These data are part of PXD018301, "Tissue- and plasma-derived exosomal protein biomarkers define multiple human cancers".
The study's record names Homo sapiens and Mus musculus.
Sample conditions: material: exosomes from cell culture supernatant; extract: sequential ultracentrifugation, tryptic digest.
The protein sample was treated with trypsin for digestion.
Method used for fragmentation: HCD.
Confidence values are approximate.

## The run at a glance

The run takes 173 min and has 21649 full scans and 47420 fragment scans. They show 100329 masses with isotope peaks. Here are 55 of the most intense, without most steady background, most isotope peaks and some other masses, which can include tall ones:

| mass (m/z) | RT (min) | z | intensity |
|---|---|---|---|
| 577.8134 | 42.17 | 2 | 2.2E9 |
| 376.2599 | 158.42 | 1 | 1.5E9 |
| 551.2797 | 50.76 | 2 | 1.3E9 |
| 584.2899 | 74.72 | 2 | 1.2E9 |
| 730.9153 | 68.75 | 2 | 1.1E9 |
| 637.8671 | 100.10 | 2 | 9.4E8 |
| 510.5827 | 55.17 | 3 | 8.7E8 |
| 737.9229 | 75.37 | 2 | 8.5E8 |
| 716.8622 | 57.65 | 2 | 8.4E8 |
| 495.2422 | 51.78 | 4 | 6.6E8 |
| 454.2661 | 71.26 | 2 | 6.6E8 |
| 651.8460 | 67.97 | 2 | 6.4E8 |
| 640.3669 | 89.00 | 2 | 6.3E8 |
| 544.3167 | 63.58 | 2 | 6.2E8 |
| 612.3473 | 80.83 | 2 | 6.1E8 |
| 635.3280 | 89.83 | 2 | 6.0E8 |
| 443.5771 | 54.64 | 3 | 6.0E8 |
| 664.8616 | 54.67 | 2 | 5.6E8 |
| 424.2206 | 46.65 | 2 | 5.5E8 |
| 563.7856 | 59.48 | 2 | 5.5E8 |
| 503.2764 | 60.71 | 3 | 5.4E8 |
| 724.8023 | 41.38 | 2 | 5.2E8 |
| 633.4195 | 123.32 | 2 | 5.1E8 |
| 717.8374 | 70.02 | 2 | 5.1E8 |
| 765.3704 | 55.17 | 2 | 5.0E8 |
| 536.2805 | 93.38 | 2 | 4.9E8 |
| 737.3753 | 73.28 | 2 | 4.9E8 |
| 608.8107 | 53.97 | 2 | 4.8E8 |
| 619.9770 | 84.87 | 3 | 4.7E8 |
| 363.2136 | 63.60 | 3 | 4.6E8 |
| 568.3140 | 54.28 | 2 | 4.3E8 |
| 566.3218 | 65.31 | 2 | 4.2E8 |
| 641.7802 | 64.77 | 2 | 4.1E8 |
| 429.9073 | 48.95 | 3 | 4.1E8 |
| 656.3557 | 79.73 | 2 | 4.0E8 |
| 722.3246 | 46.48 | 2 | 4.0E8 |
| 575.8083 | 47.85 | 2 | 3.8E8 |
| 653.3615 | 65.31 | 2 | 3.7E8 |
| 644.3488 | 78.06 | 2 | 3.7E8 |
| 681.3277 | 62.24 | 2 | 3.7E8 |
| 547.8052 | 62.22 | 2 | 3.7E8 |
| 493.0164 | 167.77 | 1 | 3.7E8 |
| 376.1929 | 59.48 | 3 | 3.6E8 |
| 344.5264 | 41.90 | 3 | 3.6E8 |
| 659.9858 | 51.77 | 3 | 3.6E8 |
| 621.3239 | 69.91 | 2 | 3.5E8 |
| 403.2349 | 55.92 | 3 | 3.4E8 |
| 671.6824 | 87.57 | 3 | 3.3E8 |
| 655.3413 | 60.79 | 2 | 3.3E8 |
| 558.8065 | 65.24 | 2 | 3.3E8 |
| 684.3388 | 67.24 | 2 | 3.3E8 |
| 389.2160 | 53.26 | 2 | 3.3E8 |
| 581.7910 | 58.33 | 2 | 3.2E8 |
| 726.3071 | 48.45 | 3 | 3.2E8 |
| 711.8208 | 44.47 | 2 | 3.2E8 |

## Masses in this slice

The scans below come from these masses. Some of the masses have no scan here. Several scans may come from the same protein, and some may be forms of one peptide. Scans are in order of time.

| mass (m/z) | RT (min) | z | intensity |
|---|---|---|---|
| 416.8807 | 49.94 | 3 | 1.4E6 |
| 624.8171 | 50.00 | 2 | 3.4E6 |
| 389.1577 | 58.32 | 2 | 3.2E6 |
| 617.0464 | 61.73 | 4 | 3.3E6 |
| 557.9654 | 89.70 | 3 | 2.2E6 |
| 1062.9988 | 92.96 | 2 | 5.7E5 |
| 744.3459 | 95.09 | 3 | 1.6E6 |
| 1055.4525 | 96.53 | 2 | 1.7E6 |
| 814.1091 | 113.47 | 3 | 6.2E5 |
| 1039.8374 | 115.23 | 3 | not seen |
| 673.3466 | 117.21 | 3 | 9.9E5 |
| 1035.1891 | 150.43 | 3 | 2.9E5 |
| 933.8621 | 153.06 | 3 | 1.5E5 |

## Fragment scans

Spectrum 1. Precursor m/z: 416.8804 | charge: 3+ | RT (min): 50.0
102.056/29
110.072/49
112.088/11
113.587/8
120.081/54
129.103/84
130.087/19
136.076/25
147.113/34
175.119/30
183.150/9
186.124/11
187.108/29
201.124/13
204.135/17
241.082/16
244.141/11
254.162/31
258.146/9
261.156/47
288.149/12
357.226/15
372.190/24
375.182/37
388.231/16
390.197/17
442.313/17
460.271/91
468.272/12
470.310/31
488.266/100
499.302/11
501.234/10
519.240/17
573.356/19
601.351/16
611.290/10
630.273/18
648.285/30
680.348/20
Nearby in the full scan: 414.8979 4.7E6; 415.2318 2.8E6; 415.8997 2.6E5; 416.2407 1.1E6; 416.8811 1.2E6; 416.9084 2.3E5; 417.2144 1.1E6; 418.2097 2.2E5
Peak identities: y(1) +K (147.113) | y(2) +G (204.135) | y(3) +G (261.156) | y(4) +E (390.197) | y(5) +E (519.240) | y(6) +E (648.285) | b(2) +RM (288.149) | b(3) +S (375.182) | b(4) +L (488.266) | b(5) +I (601.351) | y(1)-H2O (129.103) | y(1)-NH3 (130.087) | y(2)-H2O (186.124) | y(2)-NH3 (187.108) | y(4)-H2O (372.190) | y(5)-H2O (501.234) | y(6)-H2O (630.273) | a(4) (460.271) | a(5) (573.356) | int. SL (201.124) | immonium E (102.056) | immonium R-NH3 (112.088)
Suggested sequence: RMSLIEEEGGK
Conf.: firm

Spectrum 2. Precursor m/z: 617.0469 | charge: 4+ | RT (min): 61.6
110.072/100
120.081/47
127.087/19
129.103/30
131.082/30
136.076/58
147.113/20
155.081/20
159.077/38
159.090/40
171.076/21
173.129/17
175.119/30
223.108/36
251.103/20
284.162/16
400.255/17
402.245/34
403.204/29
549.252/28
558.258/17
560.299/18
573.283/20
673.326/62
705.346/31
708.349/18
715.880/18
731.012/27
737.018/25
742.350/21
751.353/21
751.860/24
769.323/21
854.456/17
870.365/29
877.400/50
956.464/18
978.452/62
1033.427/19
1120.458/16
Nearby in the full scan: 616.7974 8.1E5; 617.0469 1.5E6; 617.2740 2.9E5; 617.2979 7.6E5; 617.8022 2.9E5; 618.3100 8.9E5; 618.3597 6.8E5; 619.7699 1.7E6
Peak identities: y(1) +R (175.119) | y(3) +QV (402.245) | y(6) +TSD (705.346) | y(8) +GD (877.400) | y(9) +T (978.452) | y(10) 2+ +H (558.258) | y(13) 2+ +SLW (751.353) | y(19) 3+ (737.018) | b(2) +TG (159.077) | y(10)-H2O 2+ (549.252) | y(13)-H2O 2+ (742.350) | b(11)-H2O 2+ (573.283) | a(2) (131.082) | int. GP-CO (127.087) | int. GP (155.081) | immonium H (110.072) | immonium W (159.090) | y(13) 2+ M+1 (751.860)
Suggested sequence: TGPGEHLRN[Deamidated]SLWHTGDTSDQVR selected as M+1
Conf.: good
Also possible: TGPGEHLRNSLWHTGDTSDQVR selected as M+2 (speculative)

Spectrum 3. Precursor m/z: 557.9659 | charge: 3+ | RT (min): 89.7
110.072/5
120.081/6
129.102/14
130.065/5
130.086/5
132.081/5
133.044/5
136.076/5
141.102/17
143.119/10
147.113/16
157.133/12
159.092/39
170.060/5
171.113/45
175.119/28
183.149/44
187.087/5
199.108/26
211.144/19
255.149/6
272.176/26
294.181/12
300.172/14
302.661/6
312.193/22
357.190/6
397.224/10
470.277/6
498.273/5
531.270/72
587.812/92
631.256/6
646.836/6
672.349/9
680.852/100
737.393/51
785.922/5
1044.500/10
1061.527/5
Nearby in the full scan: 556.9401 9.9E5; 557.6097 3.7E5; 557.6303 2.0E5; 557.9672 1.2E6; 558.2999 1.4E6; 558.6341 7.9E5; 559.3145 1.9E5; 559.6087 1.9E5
Peak identities: y(1) +R (175.119) | y(5) 2+ (302.661) | y(10) (1061.527) | y(10) 2+ (531.270) | y(11) 2+ +I (587.812) | y(12) 2+ +W (680.852) | y(13) 2+ +L (737.393) | y(14) 2+ +P (785.922) | b(2) +TP (199.108) | b(3) +L (312.193) | b(4) +W (498.273) | y(10)-NH3 (1044.500) | b(3)-H2O (294.181) | a(2) (171.113) | a(4) (470.277) | int. PL-CO (183.149) | int. PL (211.144) | int. LW-CO (272.176) | int. LW (300.172) | int. WIG (357.190) | int. PLW (397.224) | immonium W (159.092)
Suggested sequence: TPLWIGLASEEGSRR
Conf.: firm

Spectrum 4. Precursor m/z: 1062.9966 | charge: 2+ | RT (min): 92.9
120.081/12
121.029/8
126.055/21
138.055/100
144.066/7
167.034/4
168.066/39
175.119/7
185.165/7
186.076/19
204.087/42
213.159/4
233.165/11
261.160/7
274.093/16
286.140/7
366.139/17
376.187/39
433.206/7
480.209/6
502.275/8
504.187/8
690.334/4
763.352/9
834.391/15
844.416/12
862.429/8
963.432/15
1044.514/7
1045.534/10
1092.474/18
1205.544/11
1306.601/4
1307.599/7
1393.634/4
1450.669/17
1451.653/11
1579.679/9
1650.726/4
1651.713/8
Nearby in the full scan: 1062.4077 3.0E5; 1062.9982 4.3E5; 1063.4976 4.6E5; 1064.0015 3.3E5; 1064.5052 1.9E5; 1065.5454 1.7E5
Peak identities: y(1) +R (175.119) | y(6) (763.352) | y(7) +A (834.391) | y(8) +E (963.432) | y(9) +E (1092.474) | y(10) +L (1205.544) | y(11) +T (1306.601) | y(12) +S (1393.634) | y(13) +G (1450.669) | y(15) +AE (1650.726) | b(2) +LF (261.160) | b(3) +D (376.187) | a(2) (233.165) | int. DVA (286.140) | int. FDVA (433.206) | immonium F (120.081)
Suggested sequence: LFDVAEGSTLEEASNNC[Carbamidomethyl]IR
Conf.: firm

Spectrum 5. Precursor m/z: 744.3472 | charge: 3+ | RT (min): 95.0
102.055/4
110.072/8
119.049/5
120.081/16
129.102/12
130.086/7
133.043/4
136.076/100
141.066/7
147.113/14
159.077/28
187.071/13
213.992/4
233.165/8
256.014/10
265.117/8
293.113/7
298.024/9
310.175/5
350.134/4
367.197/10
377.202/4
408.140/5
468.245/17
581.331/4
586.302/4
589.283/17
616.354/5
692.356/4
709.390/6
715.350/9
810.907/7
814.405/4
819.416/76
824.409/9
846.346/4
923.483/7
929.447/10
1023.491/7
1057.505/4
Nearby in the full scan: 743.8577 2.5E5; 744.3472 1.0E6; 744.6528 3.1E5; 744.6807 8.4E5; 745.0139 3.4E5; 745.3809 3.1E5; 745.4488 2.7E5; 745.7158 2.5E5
Peak identities: y(1) +K (147.113) | y(2) +Y (310.175) | y(3) +G (367.197) | y(4) +T (468.245) | y(5) +I (581.331) | y(6) +Q (709.390) | y(7) +D (824.409) | y(8) +V (923.483) | y(14) 2+ (819.416) | b(2) +DA (187.071) | b(3) +Y (350.134) | y(1)-H2O (129.102) | y(1)-NH3 (130.086) | y(6)-NH3 (692.356) | y(14)-NH3 2+ (810.907) | a(2) (159.077) | int. YE-CO (265.117) | int. YE (293.113) | int. YED (408.140) | int. PRFNAE (715.350) | immonium E (102.055) | immonium F (120.081) | immonium Y (136.076)
Suggested sequence: DAYEDPRFNAEVDQITGYK
Conf.: firm

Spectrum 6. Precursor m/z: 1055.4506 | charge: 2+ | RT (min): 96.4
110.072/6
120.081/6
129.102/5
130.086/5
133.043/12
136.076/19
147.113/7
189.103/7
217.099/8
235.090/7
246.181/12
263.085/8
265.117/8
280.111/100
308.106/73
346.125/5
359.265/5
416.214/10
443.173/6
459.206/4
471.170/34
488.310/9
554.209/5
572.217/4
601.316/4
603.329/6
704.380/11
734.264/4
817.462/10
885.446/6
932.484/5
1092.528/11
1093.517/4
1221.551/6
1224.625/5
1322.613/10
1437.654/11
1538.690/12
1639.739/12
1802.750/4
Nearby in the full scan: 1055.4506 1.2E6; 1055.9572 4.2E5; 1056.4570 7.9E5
Peak identities: y(1) +K (147.113) | y(2) +V (246.181) | y(3) +I (359.265) | y(4) +E (488.310) | y(5) +D (603.329) | y(6) +T (704.380) | y(7) +L (817.462) | y(8) +D (932.484) | y(9) +C[Carbamidomethyl] (1092.528) | y(10) +E (1221.551) | y(11) +T (1322.613) | y(12) +D (1437.654) | y(13) +T (1538.690) | y(14) +T (1639.739) | b(2) +C[Carbamidomethyl]F (308.106) | b(3) +Y (471.170) | b(4) +T (572.217) | y(1)-H2O (129.102) | y(1)-NH3 (130.086) | b(4)-H2O (554.209) | a(1) (133.043) | a(2) (280.111) | a(3) (443.173) | int. YT (265.117) | int. DTE (346.125) | int. LTDE (459.206) | immonium F (120.081) | immonium Y (136.076)
Suggested sequence: C[Carbamidomethyl]FYTTDTEC[Carbamidomethyl]DLTDEIVK
Conf.: firm

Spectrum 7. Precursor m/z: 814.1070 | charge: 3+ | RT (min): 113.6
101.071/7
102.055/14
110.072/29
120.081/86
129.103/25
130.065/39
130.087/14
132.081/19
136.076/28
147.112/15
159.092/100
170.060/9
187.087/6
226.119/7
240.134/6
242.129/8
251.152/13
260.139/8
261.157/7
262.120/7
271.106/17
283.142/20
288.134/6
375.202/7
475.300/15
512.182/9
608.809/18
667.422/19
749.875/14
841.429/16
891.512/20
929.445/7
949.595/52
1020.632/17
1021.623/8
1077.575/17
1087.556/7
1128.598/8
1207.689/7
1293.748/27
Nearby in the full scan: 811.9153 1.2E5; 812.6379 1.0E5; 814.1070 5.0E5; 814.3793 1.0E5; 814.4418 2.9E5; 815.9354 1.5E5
Peak identities: y(1) +K (147.112) | y(6) (667.422) | y(9) +PGK (949.595) | y(9) 2+ (475.300) | y(10) +A (1020.632) | y(12) +SW (1293.748) | b(2) +WT (288.134) | y(1)-H2O (129.103) | y(1)-NH3 (130.087) | a(2) (260.139) | int. APG (226.119) | int. NF (262.120) | int. INF (375.202) | immonium F (120.081) | immonium W (159.092)
Suggested sequence: WTDGSIINFISWAPGKPRPIGK
Conf.: good

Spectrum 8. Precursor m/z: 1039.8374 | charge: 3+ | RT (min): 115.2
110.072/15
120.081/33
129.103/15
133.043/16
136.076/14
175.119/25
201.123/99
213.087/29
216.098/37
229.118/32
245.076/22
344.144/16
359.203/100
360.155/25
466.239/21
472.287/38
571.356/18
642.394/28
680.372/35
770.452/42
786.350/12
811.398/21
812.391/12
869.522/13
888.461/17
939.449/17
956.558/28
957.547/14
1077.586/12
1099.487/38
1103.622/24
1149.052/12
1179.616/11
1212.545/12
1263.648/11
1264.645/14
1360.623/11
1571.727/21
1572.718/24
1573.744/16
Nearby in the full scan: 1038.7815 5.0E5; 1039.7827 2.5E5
Peak identities: y(1) +R (175.119) | y(3) +PS (359.203) | y(4) +I (472.287) | y(5) +V (571.356) | y(6) +A (642.394) | y(7) +Q (770.452) | y(8) +V (869.522) | y(9) +S (956.558) | y(10) +F (1103.622) | y(11) +C[Carbamidomethyl] (1263.648) | b(2) +TN (216.098) | int. ID-CO (201.123) | int. ID (229.118) | immonium F (120.081) | immonium C(cam) (133.043) | immonium Y (136.076) | y(11) M+1 (1264.645)
Suggested sequence: TNTNEFLIDVDKGENYC[Carbamidomethyl]FSVQAVIPSR selected as M+1
Conf.: fair
Also possible: TNTN[Deamidated]EFLIDVDKGENYC[Carbamidomethyl]FSVQAVIPSR (speculative)

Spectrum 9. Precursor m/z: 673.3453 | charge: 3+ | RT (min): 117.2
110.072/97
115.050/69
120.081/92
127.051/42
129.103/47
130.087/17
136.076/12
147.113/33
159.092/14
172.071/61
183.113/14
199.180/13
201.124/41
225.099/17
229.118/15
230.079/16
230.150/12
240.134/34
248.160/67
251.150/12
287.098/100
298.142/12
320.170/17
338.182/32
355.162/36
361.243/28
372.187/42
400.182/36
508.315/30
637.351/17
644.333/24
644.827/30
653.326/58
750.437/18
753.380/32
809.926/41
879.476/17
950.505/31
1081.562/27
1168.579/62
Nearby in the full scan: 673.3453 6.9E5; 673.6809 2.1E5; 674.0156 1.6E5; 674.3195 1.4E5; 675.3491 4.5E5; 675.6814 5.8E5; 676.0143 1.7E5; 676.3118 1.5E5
Peak identities: y(1) +K (147.113) | y(2) +T (248.160) | y(3) +I (361.243) | y(4) +F (508.315) | y(5) +E (637.351) | y(6) +L (750.437) | y(7) +E (879.476) | y(8) +A (950.505) | y(9) +M (1081.562) | y(10) +S (1168.579) | y(11) 2+ +H (653.326) | y(13) 2+ +SI (753.380) | y(14) 2+ +L (809.926) | b(2) +GG (115.050) | b(3) +G (172.071) | b(4) +D (287.098) | b(5) +L (400.182) | y(1)-H2O (129.103) | y(1)-NH3 (130.087) | y(2)-H2O (230.150) | y(11)-H2O 2+ (644.333) | y(11)-NH3 2+ (644.827) | a(5) (372.187) | int. LS-H2O (183.113) | int. LS (201.124) | int. HS (225.099) | int. DL (229.118) | int. GGD (230.079) | int. IH (251.150) | int. SIH-H2O (320.170) | int. SIH (338.182) | immonium H (110.072) | immonium F (120.081)
Suggested sequence: GGGDLLSIHSMAELEFITK
Conf.: firm

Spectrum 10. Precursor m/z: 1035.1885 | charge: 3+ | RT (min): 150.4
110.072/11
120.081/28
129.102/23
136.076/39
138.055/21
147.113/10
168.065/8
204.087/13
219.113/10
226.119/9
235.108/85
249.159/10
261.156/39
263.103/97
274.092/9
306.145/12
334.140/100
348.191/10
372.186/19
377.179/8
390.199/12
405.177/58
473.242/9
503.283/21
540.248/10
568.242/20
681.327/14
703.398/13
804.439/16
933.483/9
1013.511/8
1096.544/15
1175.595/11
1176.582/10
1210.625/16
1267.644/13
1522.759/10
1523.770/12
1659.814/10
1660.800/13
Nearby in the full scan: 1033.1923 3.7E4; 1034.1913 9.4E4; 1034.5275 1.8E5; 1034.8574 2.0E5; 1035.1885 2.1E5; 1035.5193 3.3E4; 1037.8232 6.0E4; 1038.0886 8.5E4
Peak identities: y(1) +K (147.113) | y(2) +N (261.156) | y(3) +E (390.199) | y(4) +L (503.283) | y(6) +SL (703.398) | y(7) +T (804.439) | y(8) +E (933.483) | y(9) +Y (1096.544) | y(13) (1523.770) | y(14) +H (1660.800) | y(20) 2+ (1175.595) | y(22) 2+ +LA (1267.644) | b(2) +DF (263.103) | b(3) +A (334.140) | b(4) +A (405.177) | b(5) +Y (568.242) | b(6) +L (681.327) | y(1)-H2O (129.102) | y(3)-H2O (372.186) | y(18)-NH3 2+ (1013.511) | a(2) (235.108) | a(3) (306.145) | a(4) (377.179) | a(5) (540.248) | int. FA (219.113) | int. AYL (348.191) | immonium H (110.072) | immonium F (120.081) | immonium Y (136.076)
Suggested sequence: DFAAYLAFC[Carbamidomethyl]GIVLHN[Deamidated]AQLYETSLLENK selected as M+2
Conf.: tentative
Also possible: DFAAYLAFC[Carbamidomethyl]GIVLHNAQLYETSLLENK selected as M+3 (speculative); DFAAYLAFC[Carbamidomethyl]GIVLHNAQ[Deamidated]LYETSLLENK selected as M+2 (speculative)

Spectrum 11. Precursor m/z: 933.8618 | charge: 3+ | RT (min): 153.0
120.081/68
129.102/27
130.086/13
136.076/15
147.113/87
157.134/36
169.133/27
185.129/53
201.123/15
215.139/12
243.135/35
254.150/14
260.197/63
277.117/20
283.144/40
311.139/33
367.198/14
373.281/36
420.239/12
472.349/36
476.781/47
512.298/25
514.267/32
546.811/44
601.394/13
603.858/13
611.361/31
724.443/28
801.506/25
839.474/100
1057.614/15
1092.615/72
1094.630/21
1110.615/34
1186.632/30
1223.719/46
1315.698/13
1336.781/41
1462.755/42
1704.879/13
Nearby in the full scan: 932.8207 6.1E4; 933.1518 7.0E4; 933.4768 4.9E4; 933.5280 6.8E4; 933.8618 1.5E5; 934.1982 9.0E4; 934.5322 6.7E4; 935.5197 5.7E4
Peak identities: y(1) +K (147.113) | y(2) +L (260.197) | y(3) +I (373.281) | y(4) +V (472.349) | y(5) +E (601.394) | y(7) +SL (801.506) | y(9) +QQ (1057.614) | y(11) +EE (1315.698) | y(12) +F (1462.755) | y(19) 2+ (1094.630) | b(5) (611.361) | b(6) +L (724.443) | b(7) +D (839.474) | b(7) 2+ (420.239) | b(8) 2+ +L (476.781) | b(9) 2+ +A (512.298) | b(10) +S (1110.615) | b(11) +L (1223.719) | b(12) +I (1336.781) | y(1)-H2O (129.102) | y(1)-NH3 (130.086) | b(10)-H2O (1092.615) | b(10)-H2O 2+ (546.811) | int. LA-CO (157.134) | int. LA (185.129) | int. SL (201.123) | int. LE-CO (215.139) | int. LE (243.135) | int. FE (277.117) | immonium F (120.081)
Suggested sequence: RNQVLLDLASLIFEEQQSLEVILK selected as M+1
Conf.: firm

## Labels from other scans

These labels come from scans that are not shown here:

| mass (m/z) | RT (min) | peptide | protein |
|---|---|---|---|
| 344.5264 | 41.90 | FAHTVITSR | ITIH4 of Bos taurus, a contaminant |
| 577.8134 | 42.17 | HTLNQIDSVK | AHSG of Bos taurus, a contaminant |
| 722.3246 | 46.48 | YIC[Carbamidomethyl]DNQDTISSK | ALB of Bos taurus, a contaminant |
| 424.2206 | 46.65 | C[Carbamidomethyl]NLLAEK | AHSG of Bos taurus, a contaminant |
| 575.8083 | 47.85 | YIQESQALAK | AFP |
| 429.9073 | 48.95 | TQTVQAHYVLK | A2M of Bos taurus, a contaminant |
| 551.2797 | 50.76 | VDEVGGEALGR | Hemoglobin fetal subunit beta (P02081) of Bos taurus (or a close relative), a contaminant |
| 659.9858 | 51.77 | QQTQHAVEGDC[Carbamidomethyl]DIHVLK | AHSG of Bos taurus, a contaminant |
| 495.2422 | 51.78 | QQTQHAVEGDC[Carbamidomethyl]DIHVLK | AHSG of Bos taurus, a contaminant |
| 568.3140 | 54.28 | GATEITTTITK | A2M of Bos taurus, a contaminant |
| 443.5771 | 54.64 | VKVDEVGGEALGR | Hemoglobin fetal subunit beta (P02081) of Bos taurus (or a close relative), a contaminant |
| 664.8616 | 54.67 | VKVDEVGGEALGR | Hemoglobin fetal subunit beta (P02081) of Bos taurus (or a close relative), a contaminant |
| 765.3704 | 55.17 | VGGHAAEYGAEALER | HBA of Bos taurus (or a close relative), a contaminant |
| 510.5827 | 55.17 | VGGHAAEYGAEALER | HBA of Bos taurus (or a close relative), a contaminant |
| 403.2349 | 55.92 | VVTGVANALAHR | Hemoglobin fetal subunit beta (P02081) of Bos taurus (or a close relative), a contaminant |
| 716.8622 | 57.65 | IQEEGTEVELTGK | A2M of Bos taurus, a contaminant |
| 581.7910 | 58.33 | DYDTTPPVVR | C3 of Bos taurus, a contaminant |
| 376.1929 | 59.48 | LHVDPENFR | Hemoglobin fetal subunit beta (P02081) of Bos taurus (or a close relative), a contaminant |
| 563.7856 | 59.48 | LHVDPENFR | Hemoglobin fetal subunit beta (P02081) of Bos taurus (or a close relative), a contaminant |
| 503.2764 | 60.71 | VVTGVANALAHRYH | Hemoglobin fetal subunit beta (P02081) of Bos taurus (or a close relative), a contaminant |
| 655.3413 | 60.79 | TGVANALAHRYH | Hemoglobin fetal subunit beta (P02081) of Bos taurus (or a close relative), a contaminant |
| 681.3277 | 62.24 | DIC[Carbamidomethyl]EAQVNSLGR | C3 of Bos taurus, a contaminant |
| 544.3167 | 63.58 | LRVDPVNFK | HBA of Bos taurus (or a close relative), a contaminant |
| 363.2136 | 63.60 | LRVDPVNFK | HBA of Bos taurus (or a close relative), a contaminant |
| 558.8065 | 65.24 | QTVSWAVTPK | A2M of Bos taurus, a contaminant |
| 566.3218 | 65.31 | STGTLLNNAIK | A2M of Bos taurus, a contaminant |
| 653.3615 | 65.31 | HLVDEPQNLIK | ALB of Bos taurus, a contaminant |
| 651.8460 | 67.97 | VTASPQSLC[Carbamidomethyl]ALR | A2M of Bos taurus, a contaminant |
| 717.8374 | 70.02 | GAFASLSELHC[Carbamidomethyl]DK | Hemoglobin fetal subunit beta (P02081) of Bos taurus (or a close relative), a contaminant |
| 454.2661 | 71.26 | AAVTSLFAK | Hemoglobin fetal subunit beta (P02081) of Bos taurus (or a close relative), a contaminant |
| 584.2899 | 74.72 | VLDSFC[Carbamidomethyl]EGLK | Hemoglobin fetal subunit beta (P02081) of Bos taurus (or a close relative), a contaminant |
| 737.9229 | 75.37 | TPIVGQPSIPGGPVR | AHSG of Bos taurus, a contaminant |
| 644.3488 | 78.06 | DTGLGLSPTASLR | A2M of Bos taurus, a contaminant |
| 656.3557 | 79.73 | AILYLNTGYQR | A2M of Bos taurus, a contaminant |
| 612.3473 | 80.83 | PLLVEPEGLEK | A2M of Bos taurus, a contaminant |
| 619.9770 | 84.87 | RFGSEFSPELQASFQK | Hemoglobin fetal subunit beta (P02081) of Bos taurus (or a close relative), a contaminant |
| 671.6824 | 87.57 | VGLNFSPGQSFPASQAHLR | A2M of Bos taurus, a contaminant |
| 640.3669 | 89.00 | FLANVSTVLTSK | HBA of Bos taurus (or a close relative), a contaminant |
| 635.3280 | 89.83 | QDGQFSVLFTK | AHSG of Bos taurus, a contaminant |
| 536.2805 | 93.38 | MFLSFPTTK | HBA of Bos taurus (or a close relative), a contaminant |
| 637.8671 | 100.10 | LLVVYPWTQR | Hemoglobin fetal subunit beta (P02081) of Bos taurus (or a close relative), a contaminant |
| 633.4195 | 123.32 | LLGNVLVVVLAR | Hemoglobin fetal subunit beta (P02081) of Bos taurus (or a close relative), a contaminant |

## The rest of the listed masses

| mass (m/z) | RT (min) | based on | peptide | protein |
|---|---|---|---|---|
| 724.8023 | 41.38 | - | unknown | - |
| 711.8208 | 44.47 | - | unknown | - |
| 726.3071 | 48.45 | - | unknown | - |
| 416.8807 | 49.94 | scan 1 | RMSLIEEEGGK | Pygl |
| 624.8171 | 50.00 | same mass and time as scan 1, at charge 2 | RMSLIEEEGGK | Pygl |
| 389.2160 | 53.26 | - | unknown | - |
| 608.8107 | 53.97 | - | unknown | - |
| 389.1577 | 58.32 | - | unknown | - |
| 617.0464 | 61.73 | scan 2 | TGPGEHLRN[Deamidated]SLWHTGDTSDQVR selected as M+1 | THBS4 |
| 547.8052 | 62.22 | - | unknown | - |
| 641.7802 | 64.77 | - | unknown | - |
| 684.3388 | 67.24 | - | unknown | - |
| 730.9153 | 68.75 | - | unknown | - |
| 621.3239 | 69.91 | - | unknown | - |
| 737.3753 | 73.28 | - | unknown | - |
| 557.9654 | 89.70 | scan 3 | TPLWIGLASEEGSRR | Mrc2 |
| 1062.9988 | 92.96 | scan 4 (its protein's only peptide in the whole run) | LFDVAEGSTLEEASNNC[Carbamidomethyl]IR | Pde5a (rests on one peptide) |
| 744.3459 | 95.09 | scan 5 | DAYEDPRFNAEVDQITGYK | PDE5A |
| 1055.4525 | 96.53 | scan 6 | C[Carbamidomethyl]FYTTDTEC[Carbamidomethyl]DLTDEIVK | F3 |
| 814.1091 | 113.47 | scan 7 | WTDGSIINFISWAPGKPRPIGK | Mrc2 |
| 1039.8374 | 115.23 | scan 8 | TNTNEFLIDVDKGENYC[Carbamidomethyl]FSVQAVIPSR selected as M+1 (modification uncertain) | F3 |
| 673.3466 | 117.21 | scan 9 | GGGDLLSIHSMAELEFITK | Mrc2 |
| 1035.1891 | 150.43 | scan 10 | DFAAYLAFC[Carbamidomethyl]GIVLHN[Deamidated]AQLYETSLLENK selected as M+2 (uncertain) | PDE5A |
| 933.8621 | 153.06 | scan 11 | RNQVLLDLASLIFEEQQSLEVILK selected as M+1 | PDE5A |
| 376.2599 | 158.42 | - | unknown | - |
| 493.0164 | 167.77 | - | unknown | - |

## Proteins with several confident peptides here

- Scans 3, 7 and 9: 3 peptides of C-type mannose receptor 2 (Mrc2, Q64449, Mus musculus). These scans cover residues 412-430, 901-922 and 1180-1194 of its 1479 residues.
- Scans 5, 10 and 11: 3 peptides of cGMP-specific 3',5'-cyclic phosphodiesterase (PDE5A, O76074). These scans cover residues 244-262 and 302-352 of its 875 residues.
- Scans 6 and 8: 2 peptides of Tissue factor (F3, P13726). These scans cover residues 81-97 and 202-228 of its 295 residues.